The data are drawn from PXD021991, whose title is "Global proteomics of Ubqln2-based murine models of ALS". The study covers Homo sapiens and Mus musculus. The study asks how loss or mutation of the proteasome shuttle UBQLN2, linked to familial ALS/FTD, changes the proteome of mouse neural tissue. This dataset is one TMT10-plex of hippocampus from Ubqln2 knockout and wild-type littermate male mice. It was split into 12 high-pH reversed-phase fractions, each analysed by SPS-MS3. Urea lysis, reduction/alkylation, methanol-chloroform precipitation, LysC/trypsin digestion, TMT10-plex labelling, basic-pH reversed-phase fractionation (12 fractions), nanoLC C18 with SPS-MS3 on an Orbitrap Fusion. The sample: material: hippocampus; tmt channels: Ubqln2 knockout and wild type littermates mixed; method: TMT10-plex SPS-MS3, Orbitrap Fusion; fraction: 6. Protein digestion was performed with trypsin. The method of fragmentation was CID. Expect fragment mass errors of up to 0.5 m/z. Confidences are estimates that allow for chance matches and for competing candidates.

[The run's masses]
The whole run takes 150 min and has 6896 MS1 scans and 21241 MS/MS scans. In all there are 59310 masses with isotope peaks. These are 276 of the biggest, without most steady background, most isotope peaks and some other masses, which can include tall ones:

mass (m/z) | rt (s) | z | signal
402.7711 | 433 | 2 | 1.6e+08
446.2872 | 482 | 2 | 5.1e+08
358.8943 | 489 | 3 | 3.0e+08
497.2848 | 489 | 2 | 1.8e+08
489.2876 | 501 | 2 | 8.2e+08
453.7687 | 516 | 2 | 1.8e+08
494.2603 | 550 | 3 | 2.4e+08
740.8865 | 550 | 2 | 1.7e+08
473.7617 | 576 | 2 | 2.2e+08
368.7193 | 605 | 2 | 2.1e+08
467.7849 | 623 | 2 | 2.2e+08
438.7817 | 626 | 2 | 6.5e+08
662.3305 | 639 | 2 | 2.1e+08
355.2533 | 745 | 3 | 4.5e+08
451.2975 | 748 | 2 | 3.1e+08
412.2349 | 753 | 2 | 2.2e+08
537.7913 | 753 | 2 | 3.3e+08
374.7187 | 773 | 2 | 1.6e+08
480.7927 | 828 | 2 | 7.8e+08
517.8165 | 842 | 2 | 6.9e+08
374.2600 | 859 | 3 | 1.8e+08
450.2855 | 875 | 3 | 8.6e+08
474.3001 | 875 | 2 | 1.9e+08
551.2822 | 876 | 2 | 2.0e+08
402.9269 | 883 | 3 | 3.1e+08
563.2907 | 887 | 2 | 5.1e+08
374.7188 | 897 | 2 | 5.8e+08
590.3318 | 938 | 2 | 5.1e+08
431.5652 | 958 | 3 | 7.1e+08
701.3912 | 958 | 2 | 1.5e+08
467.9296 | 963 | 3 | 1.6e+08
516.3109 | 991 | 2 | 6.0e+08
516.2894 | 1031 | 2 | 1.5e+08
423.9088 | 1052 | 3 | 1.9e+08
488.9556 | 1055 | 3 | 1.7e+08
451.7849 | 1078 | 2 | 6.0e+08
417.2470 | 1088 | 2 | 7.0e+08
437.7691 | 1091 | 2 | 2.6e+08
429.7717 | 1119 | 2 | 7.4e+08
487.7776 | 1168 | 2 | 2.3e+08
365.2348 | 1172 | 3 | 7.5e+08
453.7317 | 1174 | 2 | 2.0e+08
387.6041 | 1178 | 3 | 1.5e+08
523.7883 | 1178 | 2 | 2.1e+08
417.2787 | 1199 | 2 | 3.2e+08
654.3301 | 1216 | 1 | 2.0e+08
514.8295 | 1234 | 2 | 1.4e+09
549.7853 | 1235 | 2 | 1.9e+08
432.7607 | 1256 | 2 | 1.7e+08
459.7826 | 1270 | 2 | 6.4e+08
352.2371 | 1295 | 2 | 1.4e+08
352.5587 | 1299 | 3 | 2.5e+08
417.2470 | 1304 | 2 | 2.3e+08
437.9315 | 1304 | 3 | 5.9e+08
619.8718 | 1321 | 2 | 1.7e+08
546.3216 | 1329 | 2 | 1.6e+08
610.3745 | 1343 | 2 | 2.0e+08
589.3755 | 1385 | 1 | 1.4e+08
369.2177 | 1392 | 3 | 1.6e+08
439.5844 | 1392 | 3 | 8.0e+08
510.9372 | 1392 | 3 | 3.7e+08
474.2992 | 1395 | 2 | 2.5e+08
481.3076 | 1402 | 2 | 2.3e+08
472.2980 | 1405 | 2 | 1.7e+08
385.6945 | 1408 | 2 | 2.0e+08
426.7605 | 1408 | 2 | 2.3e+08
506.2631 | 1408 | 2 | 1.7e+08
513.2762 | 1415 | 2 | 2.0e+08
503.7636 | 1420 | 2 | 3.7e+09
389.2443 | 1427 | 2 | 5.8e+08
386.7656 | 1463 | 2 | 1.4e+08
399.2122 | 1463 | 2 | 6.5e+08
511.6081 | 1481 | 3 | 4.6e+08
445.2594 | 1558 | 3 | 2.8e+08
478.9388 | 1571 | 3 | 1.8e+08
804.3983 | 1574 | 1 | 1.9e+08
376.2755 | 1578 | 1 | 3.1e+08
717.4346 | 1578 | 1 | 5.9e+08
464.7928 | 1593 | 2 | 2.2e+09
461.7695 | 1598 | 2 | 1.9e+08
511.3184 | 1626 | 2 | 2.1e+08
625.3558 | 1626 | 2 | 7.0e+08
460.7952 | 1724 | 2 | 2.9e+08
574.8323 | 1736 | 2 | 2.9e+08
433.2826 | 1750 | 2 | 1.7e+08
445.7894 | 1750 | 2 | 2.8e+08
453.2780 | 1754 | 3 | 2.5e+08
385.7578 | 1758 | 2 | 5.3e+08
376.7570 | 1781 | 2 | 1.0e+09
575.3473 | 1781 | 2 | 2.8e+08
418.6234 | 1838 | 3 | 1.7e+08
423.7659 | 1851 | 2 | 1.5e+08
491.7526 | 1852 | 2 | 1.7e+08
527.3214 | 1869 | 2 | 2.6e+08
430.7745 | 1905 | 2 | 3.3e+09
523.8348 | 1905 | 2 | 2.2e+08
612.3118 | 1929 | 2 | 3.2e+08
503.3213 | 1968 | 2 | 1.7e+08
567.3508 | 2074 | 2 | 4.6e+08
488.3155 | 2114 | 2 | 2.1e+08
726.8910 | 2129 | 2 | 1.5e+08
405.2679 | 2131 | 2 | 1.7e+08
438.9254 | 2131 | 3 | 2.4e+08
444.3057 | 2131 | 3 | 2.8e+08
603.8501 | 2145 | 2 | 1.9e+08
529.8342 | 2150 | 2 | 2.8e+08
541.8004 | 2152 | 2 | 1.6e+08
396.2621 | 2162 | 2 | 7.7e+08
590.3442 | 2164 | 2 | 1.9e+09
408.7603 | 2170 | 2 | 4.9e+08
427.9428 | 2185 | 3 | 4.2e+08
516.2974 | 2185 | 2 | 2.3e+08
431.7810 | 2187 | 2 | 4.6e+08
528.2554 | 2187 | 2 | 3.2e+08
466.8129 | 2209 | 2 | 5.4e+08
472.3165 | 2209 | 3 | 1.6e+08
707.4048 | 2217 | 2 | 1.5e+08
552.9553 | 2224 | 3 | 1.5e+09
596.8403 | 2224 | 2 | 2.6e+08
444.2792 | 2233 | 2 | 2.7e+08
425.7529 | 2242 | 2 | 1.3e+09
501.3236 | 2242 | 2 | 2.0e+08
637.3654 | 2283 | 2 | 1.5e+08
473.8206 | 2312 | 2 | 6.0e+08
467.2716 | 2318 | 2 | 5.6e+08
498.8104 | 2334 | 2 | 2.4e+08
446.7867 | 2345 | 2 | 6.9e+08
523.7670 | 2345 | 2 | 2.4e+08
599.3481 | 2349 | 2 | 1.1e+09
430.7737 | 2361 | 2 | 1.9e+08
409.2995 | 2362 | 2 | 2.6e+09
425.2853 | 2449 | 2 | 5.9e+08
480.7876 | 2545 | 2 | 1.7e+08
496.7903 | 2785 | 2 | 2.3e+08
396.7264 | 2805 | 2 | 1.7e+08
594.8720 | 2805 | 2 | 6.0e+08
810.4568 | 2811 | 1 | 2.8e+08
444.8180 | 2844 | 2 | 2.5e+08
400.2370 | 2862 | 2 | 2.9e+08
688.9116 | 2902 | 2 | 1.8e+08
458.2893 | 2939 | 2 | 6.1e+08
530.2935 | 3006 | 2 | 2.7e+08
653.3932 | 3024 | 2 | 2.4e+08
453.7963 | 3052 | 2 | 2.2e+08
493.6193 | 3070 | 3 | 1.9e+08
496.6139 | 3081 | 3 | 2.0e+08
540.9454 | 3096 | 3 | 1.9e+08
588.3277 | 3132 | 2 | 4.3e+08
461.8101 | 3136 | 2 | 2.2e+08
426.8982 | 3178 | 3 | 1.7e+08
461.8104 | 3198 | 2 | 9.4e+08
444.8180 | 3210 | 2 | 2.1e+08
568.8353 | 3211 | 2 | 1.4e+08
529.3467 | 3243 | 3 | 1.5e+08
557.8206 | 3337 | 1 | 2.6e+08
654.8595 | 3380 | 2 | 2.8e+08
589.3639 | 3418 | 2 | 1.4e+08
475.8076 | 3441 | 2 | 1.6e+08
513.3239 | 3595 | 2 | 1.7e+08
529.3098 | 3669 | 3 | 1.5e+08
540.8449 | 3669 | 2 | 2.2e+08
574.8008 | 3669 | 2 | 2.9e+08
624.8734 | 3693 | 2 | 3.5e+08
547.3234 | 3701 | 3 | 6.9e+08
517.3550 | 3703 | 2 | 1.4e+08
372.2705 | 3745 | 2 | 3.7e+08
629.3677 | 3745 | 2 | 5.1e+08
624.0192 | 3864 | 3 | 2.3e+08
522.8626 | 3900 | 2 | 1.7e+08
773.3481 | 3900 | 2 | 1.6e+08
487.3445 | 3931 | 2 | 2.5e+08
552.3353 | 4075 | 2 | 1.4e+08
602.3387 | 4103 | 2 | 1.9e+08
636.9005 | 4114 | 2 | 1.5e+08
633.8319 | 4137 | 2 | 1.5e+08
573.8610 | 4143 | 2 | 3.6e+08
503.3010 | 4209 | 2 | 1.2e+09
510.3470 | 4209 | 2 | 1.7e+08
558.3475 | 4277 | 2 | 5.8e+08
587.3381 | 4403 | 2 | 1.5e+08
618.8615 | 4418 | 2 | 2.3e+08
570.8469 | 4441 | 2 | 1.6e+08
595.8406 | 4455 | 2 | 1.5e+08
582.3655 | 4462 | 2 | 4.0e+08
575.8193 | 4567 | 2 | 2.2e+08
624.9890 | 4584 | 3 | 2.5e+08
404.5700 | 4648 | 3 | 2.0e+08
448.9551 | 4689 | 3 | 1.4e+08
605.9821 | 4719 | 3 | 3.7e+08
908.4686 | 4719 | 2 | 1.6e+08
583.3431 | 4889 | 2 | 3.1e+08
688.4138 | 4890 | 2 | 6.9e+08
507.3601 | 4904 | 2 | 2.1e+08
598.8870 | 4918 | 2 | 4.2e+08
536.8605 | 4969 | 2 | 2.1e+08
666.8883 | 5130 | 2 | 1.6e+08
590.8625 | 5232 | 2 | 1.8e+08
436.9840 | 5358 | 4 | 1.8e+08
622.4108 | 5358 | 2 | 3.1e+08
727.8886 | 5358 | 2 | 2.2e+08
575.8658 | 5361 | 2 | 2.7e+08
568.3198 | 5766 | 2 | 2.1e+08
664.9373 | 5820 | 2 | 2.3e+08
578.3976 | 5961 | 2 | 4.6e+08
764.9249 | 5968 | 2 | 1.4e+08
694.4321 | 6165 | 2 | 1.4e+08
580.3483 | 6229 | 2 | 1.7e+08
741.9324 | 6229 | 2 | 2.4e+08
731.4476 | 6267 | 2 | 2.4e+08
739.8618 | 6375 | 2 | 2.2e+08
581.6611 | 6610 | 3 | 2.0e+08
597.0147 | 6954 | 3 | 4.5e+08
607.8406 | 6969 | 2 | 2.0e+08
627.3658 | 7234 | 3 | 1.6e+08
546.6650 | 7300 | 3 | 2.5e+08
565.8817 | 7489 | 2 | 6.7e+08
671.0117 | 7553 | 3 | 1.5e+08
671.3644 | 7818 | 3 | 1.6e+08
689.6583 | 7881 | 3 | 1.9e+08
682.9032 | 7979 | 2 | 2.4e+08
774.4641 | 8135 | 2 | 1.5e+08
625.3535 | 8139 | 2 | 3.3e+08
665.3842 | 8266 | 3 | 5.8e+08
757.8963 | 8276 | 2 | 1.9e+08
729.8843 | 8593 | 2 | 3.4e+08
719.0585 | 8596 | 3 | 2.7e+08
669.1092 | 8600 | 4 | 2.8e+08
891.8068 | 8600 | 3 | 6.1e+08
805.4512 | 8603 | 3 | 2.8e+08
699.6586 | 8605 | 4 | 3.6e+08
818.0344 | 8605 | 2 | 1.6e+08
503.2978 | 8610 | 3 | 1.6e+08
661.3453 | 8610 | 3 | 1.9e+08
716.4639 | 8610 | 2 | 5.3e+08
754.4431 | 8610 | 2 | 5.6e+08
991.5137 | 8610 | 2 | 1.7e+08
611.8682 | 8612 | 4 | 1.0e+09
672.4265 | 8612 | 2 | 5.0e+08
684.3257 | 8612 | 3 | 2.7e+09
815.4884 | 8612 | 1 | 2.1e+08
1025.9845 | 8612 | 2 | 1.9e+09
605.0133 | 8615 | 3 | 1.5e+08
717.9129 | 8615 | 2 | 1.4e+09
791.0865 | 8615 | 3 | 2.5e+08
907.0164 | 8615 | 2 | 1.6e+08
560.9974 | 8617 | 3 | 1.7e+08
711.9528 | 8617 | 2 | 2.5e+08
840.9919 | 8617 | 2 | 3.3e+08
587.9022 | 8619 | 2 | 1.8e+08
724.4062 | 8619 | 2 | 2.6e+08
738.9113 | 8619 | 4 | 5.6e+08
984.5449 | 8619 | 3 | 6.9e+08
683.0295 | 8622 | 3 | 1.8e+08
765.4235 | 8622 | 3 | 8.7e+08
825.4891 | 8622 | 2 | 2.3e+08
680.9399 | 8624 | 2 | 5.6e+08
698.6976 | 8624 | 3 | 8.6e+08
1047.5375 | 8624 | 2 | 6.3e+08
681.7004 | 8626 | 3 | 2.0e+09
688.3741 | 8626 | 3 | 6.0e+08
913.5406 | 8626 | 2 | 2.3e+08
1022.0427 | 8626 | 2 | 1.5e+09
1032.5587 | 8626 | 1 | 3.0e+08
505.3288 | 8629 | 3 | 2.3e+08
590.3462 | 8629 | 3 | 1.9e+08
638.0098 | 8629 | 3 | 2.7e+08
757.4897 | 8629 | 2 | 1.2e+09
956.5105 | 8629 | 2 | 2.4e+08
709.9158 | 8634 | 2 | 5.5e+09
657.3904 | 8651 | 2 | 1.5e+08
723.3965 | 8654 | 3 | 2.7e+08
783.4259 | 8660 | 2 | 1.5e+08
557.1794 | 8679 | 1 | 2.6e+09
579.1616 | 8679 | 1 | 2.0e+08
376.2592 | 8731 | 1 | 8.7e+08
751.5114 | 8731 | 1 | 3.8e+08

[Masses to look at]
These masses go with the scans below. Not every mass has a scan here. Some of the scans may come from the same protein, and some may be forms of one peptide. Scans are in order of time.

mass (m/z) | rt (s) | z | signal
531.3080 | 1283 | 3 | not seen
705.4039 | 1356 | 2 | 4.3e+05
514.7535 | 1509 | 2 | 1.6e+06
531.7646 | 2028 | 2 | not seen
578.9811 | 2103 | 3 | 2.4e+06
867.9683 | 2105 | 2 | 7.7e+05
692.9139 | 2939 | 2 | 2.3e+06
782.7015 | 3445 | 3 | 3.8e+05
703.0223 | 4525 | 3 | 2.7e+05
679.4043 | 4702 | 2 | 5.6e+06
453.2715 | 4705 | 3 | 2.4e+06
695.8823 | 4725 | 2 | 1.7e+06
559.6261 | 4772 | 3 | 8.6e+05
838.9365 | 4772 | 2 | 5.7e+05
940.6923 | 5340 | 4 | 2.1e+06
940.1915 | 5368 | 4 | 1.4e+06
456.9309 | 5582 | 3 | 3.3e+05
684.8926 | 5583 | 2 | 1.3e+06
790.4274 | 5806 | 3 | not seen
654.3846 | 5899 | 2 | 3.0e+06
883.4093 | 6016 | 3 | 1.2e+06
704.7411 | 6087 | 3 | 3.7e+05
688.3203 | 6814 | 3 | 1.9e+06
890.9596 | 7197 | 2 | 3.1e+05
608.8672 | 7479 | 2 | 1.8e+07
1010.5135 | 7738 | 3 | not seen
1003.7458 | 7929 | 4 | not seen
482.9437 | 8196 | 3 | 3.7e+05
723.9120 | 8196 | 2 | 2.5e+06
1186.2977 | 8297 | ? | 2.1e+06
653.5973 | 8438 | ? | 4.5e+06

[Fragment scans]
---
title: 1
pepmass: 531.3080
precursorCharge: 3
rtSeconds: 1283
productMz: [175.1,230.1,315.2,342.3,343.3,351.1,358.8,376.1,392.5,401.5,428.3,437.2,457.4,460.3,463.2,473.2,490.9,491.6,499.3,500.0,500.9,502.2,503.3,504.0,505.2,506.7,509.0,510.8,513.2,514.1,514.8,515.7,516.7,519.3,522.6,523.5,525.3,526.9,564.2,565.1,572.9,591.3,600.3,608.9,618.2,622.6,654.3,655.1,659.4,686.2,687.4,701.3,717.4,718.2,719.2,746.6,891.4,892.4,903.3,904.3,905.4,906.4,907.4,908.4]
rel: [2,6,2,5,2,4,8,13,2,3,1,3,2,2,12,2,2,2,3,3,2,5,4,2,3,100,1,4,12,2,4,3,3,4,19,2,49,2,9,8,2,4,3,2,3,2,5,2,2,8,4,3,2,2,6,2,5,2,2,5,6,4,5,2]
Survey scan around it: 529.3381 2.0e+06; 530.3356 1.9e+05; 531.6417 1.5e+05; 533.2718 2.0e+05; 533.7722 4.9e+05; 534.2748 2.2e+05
Peak labels: 376.1 [y1], 463.2 [y2], 564.2 [y3], 358.8 [y8+++], 618.2 [b4], 719.2 [b5], 891.4 [b7], 514.8 [b8++], 608.9 [b10++], 525.3 [parent-H2O+++], 892.4 [b7 isotope]
Proposed sequence: (tmt)-TSTVTTAHTSK(tmt) (almost certain, 98%)
Protein: Ral GTPase-activating protein subunit beta (Ralgapb, Q8BQZ4)

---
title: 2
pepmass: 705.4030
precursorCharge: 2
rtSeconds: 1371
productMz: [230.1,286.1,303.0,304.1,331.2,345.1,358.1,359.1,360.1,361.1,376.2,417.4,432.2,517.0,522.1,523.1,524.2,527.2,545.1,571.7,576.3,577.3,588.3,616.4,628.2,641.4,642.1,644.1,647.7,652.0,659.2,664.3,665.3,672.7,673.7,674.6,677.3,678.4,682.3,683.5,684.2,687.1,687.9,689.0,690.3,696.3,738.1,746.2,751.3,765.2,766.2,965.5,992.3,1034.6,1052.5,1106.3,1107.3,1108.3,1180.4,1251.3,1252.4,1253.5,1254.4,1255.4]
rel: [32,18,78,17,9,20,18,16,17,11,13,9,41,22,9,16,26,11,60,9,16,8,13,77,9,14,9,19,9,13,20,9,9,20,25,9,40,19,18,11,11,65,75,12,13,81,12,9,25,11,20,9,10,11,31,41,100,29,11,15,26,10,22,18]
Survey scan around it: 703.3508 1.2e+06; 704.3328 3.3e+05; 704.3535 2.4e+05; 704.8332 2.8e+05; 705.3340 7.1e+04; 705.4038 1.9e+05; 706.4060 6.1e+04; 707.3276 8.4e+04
Peak labels: 376.2 [y1], 664.3 [y4], 751.3 [y5], 965.5 [y7], 1052.5 [y8], 358.1 [b1], 659.2 [b4], 746.2 [b5], 1034.6 [b8], 641.4 [b4-H2O], 696.3 [parent-H2O++]
Proposed sequence: (tmt)-QSTLSSSNK(tmt) (almost certain, 98%)
Protein: Zinc finger protein 280D (Znf280d, Q68FE8)

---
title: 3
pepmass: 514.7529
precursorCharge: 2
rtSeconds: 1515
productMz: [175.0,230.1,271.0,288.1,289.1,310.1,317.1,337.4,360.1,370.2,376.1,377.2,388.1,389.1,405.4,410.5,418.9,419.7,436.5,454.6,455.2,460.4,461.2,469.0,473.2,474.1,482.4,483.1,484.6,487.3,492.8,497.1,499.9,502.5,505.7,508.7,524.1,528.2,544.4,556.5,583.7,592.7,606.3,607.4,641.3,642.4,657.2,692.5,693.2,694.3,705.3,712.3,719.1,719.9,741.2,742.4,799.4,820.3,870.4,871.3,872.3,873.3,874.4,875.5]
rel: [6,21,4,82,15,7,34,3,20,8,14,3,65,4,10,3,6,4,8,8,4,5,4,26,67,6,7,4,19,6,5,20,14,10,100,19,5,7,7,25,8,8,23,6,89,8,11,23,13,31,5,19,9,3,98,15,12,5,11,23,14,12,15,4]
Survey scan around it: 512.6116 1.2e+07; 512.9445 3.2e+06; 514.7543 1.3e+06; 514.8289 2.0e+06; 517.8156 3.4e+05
Peak labels: 175.0 [y1], 288.1 [y2], 606.3 [y5], 741.2 [b6], 271.0 [y2-NH3], 505.7 [parent-H2O++], 607.4 [y5 isotope], 742.4 [b6 isotope]
Proposed sequence: (ac)-WPPC(cam)GTLR (about even, 40%)
Protein: UPF0598 protein C8orf82 (C8orf82, Q6P1X6, Homo sapiens), if the peptide is right

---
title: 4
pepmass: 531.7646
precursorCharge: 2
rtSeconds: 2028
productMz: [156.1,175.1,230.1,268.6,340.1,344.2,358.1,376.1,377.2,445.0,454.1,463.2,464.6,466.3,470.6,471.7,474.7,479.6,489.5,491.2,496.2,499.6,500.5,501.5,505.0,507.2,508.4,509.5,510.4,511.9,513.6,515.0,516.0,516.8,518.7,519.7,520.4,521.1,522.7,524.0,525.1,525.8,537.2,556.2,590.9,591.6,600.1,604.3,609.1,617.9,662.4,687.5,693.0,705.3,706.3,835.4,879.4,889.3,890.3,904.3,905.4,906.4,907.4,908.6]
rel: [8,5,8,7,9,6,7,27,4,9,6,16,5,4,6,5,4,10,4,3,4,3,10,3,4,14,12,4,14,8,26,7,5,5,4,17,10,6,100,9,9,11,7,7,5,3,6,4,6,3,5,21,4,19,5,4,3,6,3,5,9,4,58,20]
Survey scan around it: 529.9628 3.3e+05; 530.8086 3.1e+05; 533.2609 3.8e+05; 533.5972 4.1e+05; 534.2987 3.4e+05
Peak labels: none
Proposed sequence: unknown

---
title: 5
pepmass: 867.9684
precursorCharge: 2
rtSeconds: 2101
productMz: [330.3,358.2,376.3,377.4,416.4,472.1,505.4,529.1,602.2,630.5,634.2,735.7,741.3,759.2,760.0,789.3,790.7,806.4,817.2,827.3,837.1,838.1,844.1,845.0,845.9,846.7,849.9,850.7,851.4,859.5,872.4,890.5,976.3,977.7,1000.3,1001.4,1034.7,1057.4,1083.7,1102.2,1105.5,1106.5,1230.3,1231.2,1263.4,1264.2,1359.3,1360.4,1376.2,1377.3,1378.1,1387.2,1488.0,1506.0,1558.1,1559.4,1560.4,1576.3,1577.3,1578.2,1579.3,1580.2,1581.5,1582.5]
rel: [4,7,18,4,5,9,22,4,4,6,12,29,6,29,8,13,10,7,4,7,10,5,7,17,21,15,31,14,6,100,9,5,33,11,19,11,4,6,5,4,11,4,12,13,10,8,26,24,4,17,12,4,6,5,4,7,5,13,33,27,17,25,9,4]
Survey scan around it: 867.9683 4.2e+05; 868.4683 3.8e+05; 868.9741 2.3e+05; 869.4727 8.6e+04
Peak labels: 376.3 [y1], 634.2 [y3], 976.3 [y6], 1105.5 [y7], 1263.4 [y9], 472.1 [b2], 529.1 [b3], 759.2 [b5], 872.4 [b6], 1000.3 [b7], 1230.3 [b9], 1359.3 [b10], 741.3 [b5-H2O], 602.2 [a4], 377.4 [y1 isotope], 760.0 [b5 isotope], 1001.4 [b7 isotope], 1106.5 [y7 isotope], 1360.4 [b10 isotope]
Proposed sequence: (tmt)-QNGTELQTEEK(tmt) (almost certain, 99%)
Protein: Microtubule-associated protein 9 (Map9, Q3TRR0)

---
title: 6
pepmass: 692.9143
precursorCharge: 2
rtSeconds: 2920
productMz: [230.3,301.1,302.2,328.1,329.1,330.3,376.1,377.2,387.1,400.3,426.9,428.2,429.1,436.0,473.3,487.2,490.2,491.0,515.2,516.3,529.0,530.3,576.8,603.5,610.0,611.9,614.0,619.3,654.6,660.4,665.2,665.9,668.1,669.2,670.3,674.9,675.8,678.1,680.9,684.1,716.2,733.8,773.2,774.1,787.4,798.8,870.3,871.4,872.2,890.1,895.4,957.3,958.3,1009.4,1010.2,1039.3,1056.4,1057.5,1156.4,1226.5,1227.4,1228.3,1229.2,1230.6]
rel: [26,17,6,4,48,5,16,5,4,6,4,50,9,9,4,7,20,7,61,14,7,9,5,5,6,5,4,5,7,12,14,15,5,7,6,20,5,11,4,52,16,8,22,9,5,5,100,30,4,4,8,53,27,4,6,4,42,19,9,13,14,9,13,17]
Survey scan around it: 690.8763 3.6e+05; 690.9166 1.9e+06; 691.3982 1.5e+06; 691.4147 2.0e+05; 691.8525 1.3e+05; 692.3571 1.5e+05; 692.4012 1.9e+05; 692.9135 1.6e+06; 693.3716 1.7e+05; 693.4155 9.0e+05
Peak labels: 376.1 [y1], 490.2 [y2], 619.3 [y3], 716.2 [y4], 773.2 [y5], 387.1 [y5++], 870.3 [y6], 957.3 [y7], 1056.4 [y8], 329.1 [b1], 428.2 [b2], 515.2 [b3], 669.2 [b5], 895.4 [b7], 1009.4 [b8], 301.1 [a1], 400.3 [a2], 487.2 [a3], 684.1 [parent-H2O++], 377.2 [y1 isotope], 429.1 [b2 isotope], 516.3 [b3 isotope], 774.1 [y5 isotope], 871.4 [y6 isotope], 958.3 [y7 isotope], 1057.5 [y8 isotope]
Proposed sequence: (tmt)-VVSPGPENK(tmt) (almost certain, 99%)
Protein: Protein shisa-6 (Shisa6, Q3UH99)

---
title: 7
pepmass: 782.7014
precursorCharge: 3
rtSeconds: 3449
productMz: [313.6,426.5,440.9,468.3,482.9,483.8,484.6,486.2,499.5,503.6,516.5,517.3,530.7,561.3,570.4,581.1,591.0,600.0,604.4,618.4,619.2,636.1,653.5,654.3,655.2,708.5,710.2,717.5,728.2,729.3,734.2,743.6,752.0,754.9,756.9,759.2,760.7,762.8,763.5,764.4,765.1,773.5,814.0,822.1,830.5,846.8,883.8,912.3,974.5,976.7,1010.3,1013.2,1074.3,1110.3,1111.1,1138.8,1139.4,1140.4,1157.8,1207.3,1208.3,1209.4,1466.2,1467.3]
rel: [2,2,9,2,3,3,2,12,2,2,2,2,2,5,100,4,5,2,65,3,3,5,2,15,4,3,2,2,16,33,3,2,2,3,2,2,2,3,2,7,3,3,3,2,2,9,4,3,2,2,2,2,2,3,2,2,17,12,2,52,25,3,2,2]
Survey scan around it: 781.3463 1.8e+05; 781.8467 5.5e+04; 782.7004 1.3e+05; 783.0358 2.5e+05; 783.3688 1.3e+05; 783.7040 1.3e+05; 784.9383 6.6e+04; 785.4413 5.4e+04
Peak labels: 581.1 [y5], 912.3 [y8], 1110.3 [y10], 1207.3 [y11], 604.4 [y11++], 846.8 [y16++], 654.3 [b4], 440.9 [b6++], 1139.4 [b9], 570.4 [b9++], 655.2 [b4 isotope], 1140.4 [b9 isotope], 1208.3 [y11 isotope]
Proposed sequence: (tmt)-SISHPESGDPPTMAEGEGYR (almost certain, 99%)
Protein: Acyl-coenzyme A thioesterase 11 (Acot11, Q8VHQ9)

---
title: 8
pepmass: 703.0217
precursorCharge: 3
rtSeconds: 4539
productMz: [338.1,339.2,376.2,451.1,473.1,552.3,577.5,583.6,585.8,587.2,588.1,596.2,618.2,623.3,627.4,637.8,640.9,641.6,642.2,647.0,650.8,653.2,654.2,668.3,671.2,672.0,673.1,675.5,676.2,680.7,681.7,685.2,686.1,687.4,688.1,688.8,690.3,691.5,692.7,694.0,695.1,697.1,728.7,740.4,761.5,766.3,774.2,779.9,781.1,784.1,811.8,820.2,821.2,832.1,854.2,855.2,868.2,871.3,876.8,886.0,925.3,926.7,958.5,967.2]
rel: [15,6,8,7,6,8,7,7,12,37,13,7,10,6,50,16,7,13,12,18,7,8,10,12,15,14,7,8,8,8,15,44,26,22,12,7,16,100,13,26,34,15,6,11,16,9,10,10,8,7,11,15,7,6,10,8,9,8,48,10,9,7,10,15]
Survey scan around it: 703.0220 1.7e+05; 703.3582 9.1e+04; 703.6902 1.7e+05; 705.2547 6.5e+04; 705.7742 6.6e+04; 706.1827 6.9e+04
Peak labels: 338.1 [y2], 451.1 [y3], 552.3 [y4], 653.2 [y5], 740.4 [y6], 587.2 [b3], 627.4 [b10++], 967.2 [b16++], 675.5 [b11-H2O++], 876.8 [b15-H2O++], 697.1 [parent-H2O+++], 588.1 [b3 isotope]
Proposed sequence: (tmt)-EDIPPSAENANSTTLYR (highly likely, 90%)
Protein: Serine/threonine-protein kinase PAK 3 (Pak3, Q61036)

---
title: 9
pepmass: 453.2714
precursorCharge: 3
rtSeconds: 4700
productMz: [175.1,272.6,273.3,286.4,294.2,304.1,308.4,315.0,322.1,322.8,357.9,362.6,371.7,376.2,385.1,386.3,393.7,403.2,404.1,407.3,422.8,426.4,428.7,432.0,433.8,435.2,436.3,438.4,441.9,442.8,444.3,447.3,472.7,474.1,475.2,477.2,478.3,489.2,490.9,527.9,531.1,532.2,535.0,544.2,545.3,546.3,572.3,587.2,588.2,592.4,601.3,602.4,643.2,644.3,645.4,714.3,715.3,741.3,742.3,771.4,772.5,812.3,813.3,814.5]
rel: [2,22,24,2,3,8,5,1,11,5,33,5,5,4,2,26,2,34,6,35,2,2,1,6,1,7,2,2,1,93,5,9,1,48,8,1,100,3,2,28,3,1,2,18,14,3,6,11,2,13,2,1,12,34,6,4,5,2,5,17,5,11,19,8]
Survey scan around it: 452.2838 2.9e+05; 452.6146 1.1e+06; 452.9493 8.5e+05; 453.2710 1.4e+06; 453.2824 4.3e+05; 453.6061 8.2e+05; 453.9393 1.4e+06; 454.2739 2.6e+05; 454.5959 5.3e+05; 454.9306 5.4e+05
Peak labels: 304.1 [y2], 403.2 [y3], 474.1 [y4], 587.2 [y5], 294.2 [y5++], 644.3 [y6], 322.8 [y6++], 715.3 [y7], 393.7 [y8++], 572.3 [b4], 643.2 [b5], 322.1 [b5++], 714.3 [b6], 771.4 [b7], 386.3 [b7++], 442.8 [b8++], 478.3 [b9++], 527.9 [b10++], 592.4 [b11++], 544.2 [a4], 357.9 [b6++ or y7++], 447.3 [parent-H2O+++], 404.1 [y3 isotope], 475.2 [y4 isotope], 588.2 [y5 isotope], 645.4 [y6 isotope], 772.5 [b7 isotope]
Proposed sequence: (tmt)-VATAAAGLAVER (almost certain, 99%)
Protein: Synaptotagmin-7 (Syt7, A0A498WGM0)

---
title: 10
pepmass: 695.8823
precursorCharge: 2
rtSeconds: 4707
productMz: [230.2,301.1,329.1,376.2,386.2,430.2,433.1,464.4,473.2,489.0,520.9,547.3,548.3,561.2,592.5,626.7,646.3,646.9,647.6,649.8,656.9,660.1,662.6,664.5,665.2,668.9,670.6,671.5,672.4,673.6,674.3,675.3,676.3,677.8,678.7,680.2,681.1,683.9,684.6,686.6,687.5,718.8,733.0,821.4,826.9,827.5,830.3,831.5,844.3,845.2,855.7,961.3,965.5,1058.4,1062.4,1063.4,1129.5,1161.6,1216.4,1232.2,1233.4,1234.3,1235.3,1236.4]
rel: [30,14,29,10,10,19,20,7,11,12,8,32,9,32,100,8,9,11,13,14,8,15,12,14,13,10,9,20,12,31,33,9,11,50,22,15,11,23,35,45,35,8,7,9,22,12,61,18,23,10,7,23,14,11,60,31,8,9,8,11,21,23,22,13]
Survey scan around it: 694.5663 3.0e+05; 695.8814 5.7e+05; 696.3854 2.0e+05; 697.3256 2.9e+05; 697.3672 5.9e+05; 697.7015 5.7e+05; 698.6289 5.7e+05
Peak labels: 547.3 [y5], 676.3 [y6], 830.3 [y8], 961.3 [y9], 1062.4 [y10], 329.1 [b1], 430.2 [b2], 561.2 [b3], 844.3 [b6], 1058.4 [b8], 1129.5 [b9], 1216.4 [b10], 301.1 [a1], 686.6 [parent-H2O++], 548.3 [y5 isotope], 831.5 [y8 isotope], 845.2 [b6 isotope], 1063.4 [y10 isotope]
Proposed sequence: (tmt)-VTMPGETLASR (almost certain, 99%)
Protein: UDP-N-acetylglucosamine--peptide N-acetylglucosaminyltransferase 110 kDa subunit (Ogt, Q8CGY8)

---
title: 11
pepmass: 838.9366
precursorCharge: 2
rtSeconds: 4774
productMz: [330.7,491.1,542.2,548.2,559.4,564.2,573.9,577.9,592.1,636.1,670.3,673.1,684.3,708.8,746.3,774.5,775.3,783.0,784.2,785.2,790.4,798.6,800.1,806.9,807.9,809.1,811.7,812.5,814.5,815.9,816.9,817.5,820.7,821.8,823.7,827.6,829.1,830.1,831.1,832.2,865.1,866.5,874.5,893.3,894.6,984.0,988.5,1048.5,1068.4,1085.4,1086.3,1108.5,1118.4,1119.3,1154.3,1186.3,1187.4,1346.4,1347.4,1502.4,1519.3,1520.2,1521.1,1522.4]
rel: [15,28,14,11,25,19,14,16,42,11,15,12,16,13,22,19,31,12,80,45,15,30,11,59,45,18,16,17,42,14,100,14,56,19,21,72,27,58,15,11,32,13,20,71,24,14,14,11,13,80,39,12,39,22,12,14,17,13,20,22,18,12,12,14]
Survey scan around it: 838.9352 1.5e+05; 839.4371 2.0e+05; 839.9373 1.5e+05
Peak labels: 784.2 [y8], 988.5 [y10], 1085.4 [y11], 1186.3 [y12], 1346.4 [y13], 491.1 [b2], 592.1 [b3], 746.3 [b5], 893.3 [b6], 1118.4 [b9], 542.2 [y5-NH3], 1068.4 [y11-NH3], 564.2 [a3], 830.1 [parent-H2O++], 785.2 [y8 isotope], 1086.3 [y11 isotope], 1119.3 [b9 isotope]
Proposed sequence: (tmt)-TC(cam)TPGFPGAPSTVR (almost certain, 99%)
Protein: Host cell factor 2 (Hcfc2, Q9D968)

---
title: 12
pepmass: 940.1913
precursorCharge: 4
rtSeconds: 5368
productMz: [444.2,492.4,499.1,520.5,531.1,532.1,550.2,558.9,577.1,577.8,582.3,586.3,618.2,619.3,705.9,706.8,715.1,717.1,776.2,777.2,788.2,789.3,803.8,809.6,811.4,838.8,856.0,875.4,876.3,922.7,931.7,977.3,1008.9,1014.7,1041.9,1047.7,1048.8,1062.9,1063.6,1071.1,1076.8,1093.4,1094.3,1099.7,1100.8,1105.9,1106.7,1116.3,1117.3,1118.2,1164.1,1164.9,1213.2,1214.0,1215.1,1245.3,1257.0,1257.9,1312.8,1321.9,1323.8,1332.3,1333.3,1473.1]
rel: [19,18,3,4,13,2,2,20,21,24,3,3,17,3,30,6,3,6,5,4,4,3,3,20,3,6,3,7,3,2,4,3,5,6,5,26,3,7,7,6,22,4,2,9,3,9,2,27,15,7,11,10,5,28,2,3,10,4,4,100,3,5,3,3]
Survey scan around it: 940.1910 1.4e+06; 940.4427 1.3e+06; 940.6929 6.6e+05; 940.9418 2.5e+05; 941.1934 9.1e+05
Peak labels: 444.2 [y4], 531.1 [y5], 618.2 [y6], 875.4 [y9], 1116.3 [y12], 558.9 [y12++], 1473.1 [y31++], 492.4 [b8++], 577.8 [b10++], 705.9 [b12++], 811.4 [b15++], 1164.1 [b22++], 1214.0 [b23++], 1257.0 [b24++], 1321.9 [b25++], 532.1 [y5 isotope], 619.3 [y6 isotope], 876.3 [y9 isotope], 1117.3 [y12 isotope]
Proposed sequence: (tmt)-SAGRPDAVGLPC(cam)PGGSEDTASDVSEPSGSAVSSPGDR (almost certain, 99%)
Protein: Dihydropyrimidinase-related protein 1 (Crmp1, Q6P1J1)

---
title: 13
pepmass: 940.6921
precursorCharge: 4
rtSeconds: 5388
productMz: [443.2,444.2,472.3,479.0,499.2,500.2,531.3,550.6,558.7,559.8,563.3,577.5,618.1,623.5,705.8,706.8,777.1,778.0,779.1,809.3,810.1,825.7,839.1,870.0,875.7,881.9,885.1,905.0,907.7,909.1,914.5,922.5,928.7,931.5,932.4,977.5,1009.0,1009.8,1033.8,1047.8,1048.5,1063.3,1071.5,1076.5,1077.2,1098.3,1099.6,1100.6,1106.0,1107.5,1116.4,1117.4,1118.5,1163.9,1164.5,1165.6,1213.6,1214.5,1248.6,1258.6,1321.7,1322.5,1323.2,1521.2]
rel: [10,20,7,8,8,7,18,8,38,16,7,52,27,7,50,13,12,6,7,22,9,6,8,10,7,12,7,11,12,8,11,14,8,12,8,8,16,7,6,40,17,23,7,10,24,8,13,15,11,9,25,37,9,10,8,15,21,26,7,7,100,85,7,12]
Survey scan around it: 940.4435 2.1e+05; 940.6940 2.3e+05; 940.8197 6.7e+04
Peak labels: 444.2 [y4], 531.3 [y5], 618.1 [y6], 1116.4 [y12], 558.7 [y12++], 623.5 [y13++], 577.5 [b10++], 705.8 [b12++], 1063.3 [b20++], 1163.9 [b22++], 1213.6 [b23++], 1321.7 [b25++], 1521.2 [b30++], 1165.6 [y25-H2O++]
Proposed sequence: (tmt)-SAGRPDAVGLPC(cam)PGGSEDTASDVSEPSGSAVSSPGDR isolated at M+2 (highly likely, 90%)
Protein: Dihydropyrimidinase-related protein 1 (Crmp1, Q6P1J1)

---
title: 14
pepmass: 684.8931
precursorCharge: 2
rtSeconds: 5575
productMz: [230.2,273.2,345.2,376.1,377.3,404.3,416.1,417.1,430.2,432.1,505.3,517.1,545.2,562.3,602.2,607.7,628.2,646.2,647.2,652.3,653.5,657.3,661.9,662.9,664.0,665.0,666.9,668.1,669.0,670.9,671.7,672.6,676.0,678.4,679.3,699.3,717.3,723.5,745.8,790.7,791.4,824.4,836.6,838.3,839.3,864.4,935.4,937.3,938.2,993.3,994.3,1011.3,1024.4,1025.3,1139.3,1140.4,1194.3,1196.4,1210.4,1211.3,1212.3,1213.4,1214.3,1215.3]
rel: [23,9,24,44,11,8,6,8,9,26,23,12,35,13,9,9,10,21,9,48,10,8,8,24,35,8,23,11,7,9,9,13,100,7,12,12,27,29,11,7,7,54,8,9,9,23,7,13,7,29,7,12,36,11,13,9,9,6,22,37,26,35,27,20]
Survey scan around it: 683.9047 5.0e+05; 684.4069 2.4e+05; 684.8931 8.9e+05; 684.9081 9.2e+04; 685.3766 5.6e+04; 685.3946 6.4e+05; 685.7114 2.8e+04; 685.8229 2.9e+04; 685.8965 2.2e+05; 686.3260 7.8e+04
Peak labels: 376.1 [y1], 505.3 [y2], 652.3 [y3], 723.5 [y4], 824.4 [y5], 937.3 [y6], 1024.4 [y7], 345.2 [b1], 432.1 [b2], 545.2 [b3], 646.2 [b4], 717.3 [b5], 864.4 [b6], 993.3 [b7], 628.2 [b4-H2O], 699.3 [b5-H2O], 404.3 [a2], 517.1 [a3], 676.0 [parent-H2O++], 377.3 [y1 isotope], 647.2 [b4 isotope], 653.5 [y3 isotope], 938.2 [y6 isotope], 994.3 [b7 isotope], 1025.3 [y7 isotope]
Proposed sequence: (tmt)-DSLTAFEK(tmt) (almost certain, 99%)
Protein: Microtubule-associated protein 9 (Map9, Q3TRR0)

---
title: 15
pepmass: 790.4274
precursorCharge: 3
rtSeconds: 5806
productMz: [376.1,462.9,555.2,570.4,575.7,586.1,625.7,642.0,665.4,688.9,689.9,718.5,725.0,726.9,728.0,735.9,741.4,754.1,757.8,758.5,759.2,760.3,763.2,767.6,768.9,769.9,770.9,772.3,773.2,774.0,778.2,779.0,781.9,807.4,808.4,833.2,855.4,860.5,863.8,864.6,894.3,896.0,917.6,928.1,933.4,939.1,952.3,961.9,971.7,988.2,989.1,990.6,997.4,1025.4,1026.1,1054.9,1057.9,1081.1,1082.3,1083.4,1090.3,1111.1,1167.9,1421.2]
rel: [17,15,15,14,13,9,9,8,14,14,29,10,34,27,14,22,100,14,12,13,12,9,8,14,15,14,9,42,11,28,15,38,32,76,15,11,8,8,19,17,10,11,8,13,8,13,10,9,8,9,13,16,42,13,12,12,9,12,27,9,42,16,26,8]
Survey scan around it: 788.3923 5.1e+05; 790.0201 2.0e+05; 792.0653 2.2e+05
Peak labels: none
Proposed sequence: none found

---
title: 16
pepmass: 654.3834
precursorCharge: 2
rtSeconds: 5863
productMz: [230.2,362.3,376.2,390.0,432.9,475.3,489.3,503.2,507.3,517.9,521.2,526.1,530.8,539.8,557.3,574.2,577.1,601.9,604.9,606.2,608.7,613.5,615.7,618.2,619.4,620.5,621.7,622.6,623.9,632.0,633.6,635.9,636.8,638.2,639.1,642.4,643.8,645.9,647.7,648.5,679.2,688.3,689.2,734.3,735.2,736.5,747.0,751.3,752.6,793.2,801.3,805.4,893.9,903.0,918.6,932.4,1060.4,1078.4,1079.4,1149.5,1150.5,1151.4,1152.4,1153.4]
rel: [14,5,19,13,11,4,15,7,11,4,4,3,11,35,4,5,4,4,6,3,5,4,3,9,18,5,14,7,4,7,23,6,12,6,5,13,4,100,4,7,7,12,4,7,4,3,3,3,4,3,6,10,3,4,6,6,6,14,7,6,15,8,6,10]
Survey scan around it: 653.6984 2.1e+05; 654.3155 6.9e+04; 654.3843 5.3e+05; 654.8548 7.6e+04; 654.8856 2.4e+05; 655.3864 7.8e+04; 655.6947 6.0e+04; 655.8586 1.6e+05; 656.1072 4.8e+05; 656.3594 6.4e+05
Peak labels: 376.2 [y1], 507.3 [y2], 734.3 [y4], 805.4 [y5], 918.6 [y6], 390.0 [b1], 503.2 [b2], 574.2 [b3], 688.3 [b4], 801.3 [b5], 932.4 [b6], 489.3 [y2-H2O], 362.3 [a1], 475.3 [a2], 689.2 [b4 isotope], 735.2 [y4 isotope]
Proposed sequence: (tmt)-C(cam)IANIMK(tmt) (almost certain, 99%)
Protein: ELMO domain-containing protein 2 (Elmod2, Q8BGF6)

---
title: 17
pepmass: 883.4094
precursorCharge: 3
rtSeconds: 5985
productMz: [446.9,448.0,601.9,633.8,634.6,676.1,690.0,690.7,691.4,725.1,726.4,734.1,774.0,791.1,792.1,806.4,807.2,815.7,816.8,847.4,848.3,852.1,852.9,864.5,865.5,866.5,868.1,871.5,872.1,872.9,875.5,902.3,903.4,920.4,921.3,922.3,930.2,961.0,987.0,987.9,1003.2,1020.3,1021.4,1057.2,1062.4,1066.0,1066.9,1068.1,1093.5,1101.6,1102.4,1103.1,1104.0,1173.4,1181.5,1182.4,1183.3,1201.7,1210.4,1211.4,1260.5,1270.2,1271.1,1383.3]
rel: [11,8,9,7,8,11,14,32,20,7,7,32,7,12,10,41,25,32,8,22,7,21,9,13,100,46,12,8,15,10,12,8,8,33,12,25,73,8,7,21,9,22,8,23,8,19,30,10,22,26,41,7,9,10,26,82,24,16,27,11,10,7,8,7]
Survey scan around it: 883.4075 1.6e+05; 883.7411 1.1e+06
Peak labels: 676.1 [y7], 791.1 [y8], 920.4 [y9], 1182.4 [y11], 633.8 [b11++], 690.7 [b12++], 734.1 [b13++], 815.7 [b14++], 987.0 [b17++], 1066.0 [b19++], 1101.6 [b20++], 1210.4 [b22++], 902.3 [y9-H2O], 875.5 [b7-NH3], 725.1 [b13-H2O++], 806.4 [b14-H2O++], 1057.2 [b19-H2O++], 446.9 [b7++ or y4], 1181.5 [y23++ or b21++], 921.3 [y9 isotope], 1183.3 [y11 isotope]
Proposed sequence: (tmt)-GGHVQLADGSDLSYVEDGTAC(cam)GPN (highly likely, 90%)
Protein: Disintegrin and metalloproteinase domain-containing protein 11 (Adam11, Q9R1V4)

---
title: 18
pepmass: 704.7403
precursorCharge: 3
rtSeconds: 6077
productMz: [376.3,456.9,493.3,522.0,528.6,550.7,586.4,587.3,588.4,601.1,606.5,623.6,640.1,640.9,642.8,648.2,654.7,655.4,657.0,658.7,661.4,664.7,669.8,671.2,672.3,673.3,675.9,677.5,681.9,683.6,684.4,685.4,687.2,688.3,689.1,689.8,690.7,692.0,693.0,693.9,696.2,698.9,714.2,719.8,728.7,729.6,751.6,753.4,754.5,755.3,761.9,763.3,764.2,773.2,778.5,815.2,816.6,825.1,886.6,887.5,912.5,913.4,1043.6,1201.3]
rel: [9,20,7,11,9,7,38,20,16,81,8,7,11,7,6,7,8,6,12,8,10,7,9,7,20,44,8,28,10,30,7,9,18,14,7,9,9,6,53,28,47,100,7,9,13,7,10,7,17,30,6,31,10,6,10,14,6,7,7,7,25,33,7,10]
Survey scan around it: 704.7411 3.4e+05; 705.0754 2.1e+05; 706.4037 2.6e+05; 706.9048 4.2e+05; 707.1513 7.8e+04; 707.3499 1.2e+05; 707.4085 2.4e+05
Peak labels: 376.3 [y1], 586.4 [y3], 657.0 [y4], 815.2 [y6], 912.5 [y7], 456.9 [y7++], 671.2 [b5], 522.0 [b10++], 601.1 [b12++], 728.7 [b15++], 761.9 [y15-H2O++], 698.9 [parent-H2O+++]
Proposed sequence: (tmt)-DGVAVATGAAGTPGTAPLK(tmt) (highly likely, 90%)
Protein: Nucleus accumbens-associated protein 2 (Nacc2, Q9DCM7)

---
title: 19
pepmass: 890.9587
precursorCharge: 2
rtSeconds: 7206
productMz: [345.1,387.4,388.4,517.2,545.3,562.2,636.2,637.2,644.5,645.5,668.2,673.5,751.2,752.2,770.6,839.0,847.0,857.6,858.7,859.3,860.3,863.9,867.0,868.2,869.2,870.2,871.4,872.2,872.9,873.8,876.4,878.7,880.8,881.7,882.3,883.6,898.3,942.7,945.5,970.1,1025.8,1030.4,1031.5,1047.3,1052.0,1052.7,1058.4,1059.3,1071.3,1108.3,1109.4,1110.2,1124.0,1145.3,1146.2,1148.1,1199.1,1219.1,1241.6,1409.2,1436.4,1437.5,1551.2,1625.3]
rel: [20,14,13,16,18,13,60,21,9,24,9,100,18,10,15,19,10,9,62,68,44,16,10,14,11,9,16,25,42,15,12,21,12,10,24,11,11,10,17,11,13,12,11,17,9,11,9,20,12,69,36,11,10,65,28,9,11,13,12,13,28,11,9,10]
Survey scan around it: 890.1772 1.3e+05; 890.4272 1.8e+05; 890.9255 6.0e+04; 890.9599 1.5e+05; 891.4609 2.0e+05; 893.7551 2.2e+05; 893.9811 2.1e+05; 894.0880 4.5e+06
Peak labels: 636.2 [y5], 751.2 [y6], 898.3 [y7], 1108.3 [y9], 1436.4 [y12], 345.1 [b1], 545.3 [b3], 673.5 [b4], 1030.4 [b7], 1145.3 [b8], 517.2 [a3], 637.2 [y5 isotope], 1109.4 [y9 isotope], 1146.2 [b8 isotope], 1437.5 [y12 isotope]
Proposed sequence: (tmt)-DSIQPLFDTQMTR (almost certain, 99%)
Protein: Cullin-9 (Cul9, Q80TT8)

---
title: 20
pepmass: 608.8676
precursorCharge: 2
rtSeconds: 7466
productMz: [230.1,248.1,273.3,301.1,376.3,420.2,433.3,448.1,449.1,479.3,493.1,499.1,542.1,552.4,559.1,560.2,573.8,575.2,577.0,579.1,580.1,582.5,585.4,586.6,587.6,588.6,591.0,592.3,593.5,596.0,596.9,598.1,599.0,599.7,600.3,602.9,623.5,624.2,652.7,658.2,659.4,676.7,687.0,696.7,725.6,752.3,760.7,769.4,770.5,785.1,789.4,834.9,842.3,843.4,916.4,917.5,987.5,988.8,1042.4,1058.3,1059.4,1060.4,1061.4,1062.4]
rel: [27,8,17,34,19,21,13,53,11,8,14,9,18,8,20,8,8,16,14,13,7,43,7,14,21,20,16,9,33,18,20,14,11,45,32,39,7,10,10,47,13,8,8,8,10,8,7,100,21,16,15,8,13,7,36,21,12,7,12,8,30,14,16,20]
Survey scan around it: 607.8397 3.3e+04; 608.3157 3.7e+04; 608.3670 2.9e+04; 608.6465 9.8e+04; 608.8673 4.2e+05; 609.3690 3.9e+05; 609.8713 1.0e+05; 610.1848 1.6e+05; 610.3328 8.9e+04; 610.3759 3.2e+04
Peak labels: 559.1 [y5], 769.4 [y7], 916.4 [y8], 301.1 [b1], 448.1 [b2], 658.2 [b4], 842.3 [b6], 1042.4 [b8], 542.1 [y5-NH3], 752.3 [y7-NH3], 420.2 [a2], 599.7 [parent-H2O++], 449.1 [b2 isotope], 560.2 [y5 isotope], 770.5 [y7 isotope], 843.4 [b6 isotope], 917.5 [y8 isotope]
Proposed sequence: (tmt)-AFPLPSLSR (highly likely, 95%)
Protein: YjeF N-terminal domain-containing protein 3 (Yjefn3, F6W8I0)

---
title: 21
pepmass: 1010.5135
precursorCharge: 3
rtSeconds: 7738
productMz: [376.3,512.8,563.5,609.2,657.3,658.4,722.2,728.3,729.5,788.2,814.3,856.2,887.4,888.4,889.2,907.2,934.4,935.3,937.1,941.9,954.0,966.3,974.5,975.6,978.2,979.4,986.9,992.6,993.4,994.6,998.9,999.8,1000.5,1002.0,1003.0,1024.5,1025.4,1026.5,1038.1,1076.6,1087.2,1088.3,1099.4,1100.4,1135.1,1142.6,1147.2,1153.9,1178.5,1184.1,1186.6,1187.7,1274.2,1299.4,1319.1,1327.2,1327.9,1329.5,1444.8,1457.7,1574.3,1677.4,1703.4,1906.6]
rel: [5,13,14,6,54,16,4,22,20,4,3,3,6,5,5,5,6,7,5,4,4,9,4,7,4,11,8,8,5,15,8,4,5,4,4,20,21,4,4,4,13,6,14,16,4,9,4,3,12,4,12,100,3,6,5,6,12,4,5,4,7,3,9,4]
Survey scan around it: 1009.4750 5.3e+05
Peak labels: 376.3 [y1], 657.3 [y4], 728.3 [y5], 1024.5 [y8], 512.8 [y8++], 563.5 [y9++], 966.3 [y16++], 887.4 [b7], 1000.5 [b8], 1329.5 [b11], 1087.2 [b19++], 1327.9 [b24++], 994.6 [b17-H2O++], 1099.4 [b9 or y19-NH3++], 1142.6 [b20-H2O++ or y20++], 1178.5 [b21-H2O++ or b21-NH3++], 1186.6 [a10 or b21++], 658.4 [y4 isotope]
Proposed sequence: (tmt)-LASEDAALVDDDEESDTPAQAPLAK(tmt) (almost certain, 99%)
Protein: Coiled-coil and C2 domain-containing protein 1B (Cc2d1b, Q8BRN9)

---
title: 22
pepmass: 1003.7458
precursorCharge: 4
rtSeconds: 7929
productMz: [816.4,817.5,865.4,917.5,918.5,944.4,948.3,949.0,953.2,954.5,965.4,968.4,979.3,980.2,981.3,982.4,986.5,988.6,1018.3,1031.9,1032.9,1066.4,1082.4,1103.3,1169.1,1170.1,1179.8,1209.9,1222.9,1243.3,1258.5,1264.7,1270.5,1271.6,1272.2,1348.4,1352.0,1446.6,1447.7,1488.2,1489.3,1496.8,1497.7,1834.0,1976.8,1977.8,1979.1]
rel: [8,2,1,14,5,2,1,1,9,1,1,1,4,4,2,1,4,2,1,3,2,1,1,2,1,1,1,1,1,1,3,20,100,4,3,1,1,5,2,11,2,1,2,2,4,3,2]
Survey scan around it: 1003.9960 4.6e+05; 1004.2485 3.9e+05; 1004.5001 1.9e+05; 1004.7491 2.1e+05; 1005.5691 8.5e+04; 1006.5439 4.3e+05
Peak labels: none
Proposed sequence: unassigned

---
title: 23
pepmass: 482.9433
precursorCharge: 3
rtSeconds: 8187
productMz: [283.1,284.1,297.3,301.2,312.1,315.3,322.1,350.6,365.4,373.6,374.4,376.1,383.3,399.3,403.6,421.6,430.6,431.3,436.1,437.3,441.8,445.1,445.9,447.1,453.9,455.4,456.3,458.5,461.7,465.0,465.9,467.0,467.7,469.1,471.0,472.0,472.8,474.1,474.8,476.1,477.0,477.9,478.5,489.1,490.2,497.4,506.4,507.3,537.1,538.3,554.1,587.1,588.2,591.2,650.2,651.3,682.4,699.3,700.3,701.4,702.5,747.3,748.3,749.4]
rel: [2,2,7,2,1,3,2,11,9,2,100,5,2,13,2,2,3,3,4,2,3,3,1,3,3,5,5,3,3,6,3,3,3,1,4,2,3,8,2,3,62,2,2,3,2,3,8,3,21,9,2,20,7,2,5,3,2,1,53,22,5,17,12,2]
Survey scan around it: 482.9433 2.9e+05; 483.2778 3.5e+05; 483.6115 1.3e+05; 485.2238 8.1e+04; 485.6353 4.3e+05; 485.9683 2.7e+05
Peak labels: 436.1 [y3], 537.1 [y4], 650.2 [y5], 747.3 [y6], 374.4 [y6++], 430.6 [y7++], 587.1 [b3], 700.3 [b4], 350.6 [b4++], 399.3 [b5++], 477.0 [parent-H2O+++], 538.3 [y4 isotope], 588.2 [b3 isotope], 701.4 [b4 isotope]
Proposed sequence: (tmt)-EVELPLTNFR (almost certain, 99%)
Protein: E3 ubiquitin-protein ligase HECTD1 (Hectd1, Q69ZR2)

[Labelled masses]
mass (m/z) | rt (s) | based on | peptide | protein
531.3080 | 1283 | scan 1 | (tmt)-TSTVTTAHTSK(tmt) | Ralgapb
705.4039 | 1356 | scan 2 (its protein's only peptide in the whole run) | (tmt)-QSTLSSSNK(tmt) | Znf280d (rests on one peptide)
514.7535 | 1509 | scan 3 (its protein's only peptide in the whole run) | (ac)-WPPC(cam)GTLR (only a guess) | C8orf82, if the peptide is right (rests on one peptide)
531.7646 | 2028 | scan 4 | no label | -
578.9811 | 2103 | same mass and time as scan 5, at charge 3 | (tmt)-QNGTELQTEEK(tmt) | Map9
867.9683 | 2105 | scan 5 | (tmt)-QNGTELQTEEK(tmt) | Map9
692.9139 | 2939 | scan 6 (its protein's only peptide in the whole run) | (tmt)-VVSPGPENK(tmt) | Shisa6 (rests on one peptide)
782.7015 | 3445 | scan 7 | (tmt)-SISHPESGDPPTMAEGEGYR | Acot11
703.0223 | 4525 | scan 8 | (tmt)-EDIPPSAENANSTTLYR | Pak3
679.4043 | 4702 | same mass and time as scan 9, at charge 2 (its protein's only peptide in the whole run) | (tmt)-VATAAAGLAVER | Syt7 (rests on one peptide)
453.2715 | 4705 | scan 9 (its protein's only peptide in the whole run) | (tmt)-VATAAAGLAVER | Syt7 (rests on one peptide)
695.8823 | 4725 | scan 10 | (tmt)-VTMPGETLASR | Ogt
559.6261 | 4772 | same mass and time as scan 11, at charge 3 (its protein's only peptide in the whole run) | (tmt)-TC(cam)TPGFPGAPSTVR | Hcfc2 (rests on one peptide)
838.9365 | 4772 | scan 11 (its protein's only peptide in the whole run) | (tmt)-TC(cam)TPGFPGAPSTVR | Hcfc2 (rests on one peptide)
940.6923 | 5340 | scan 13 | (tmt)-SAGRPDAVGLPC(cam)PGGSEDTASDVSEPSGSAVSSPGDR isolated at M+2 | Crmp1
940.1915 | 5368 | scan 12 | (tmt)-SAGRPDAVGLPC(cam)PGGSEDTASDVSEPSGSAVSSPGDR | Crmp1
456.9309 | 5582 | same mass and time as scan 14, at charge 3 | (tmt)-DSLTAFEK(tmt) | Map9
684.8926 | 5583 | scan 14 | (tmt)-DSLTAFEK(tmt) | Map9
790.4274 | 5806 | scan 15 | no label | -
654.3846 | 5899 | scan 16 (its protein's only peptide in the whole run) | (tmt)-C(cam)IANIMK(tmt) | Elmod2 (rests on one peptide)
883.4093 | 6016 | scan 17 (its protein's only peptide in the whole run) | (tmt)-GGHVQLADGSDLSYVEDGTAC(cam)GPN | Adam11 (rests on one peptide)
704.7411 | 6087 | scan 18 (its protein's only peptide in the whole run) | (tmt)-DGVAVATGAAGTPGTAPLK(tmt) | Nacc2 (rests on one peptide)
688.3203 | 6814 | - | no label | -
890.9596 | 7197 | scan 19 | (tmt)-DSIQPLFDTQMTR | Cul9
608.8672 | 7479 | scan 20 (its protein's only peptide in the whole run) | (tmt)-AFPLPSLSR | Yjefn3 (rests on one peptide)
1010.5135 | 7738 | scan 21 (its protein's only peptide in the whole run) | (tmt)-LASEDAALVDDDEESDTPAQAPLAK(tmt) | Cc2d1b (rests on one peptide)
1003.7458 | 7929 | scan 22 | no label | -
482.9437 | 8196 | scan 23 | (tmt)-EVELPLTNFR | Hectd1
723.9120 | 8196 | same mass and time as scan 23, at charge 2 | (tmt)-EVELPLTNFR | Hectd1
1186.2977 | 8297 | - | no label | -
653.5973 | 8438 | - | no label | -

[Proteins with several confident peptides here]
- Scans 5 and 14: 2 peptides of Microtubule-associated protein 9 (Map9, Q3TRR0). These scans cover residues 217-227 and 554-561 of its 646 residues.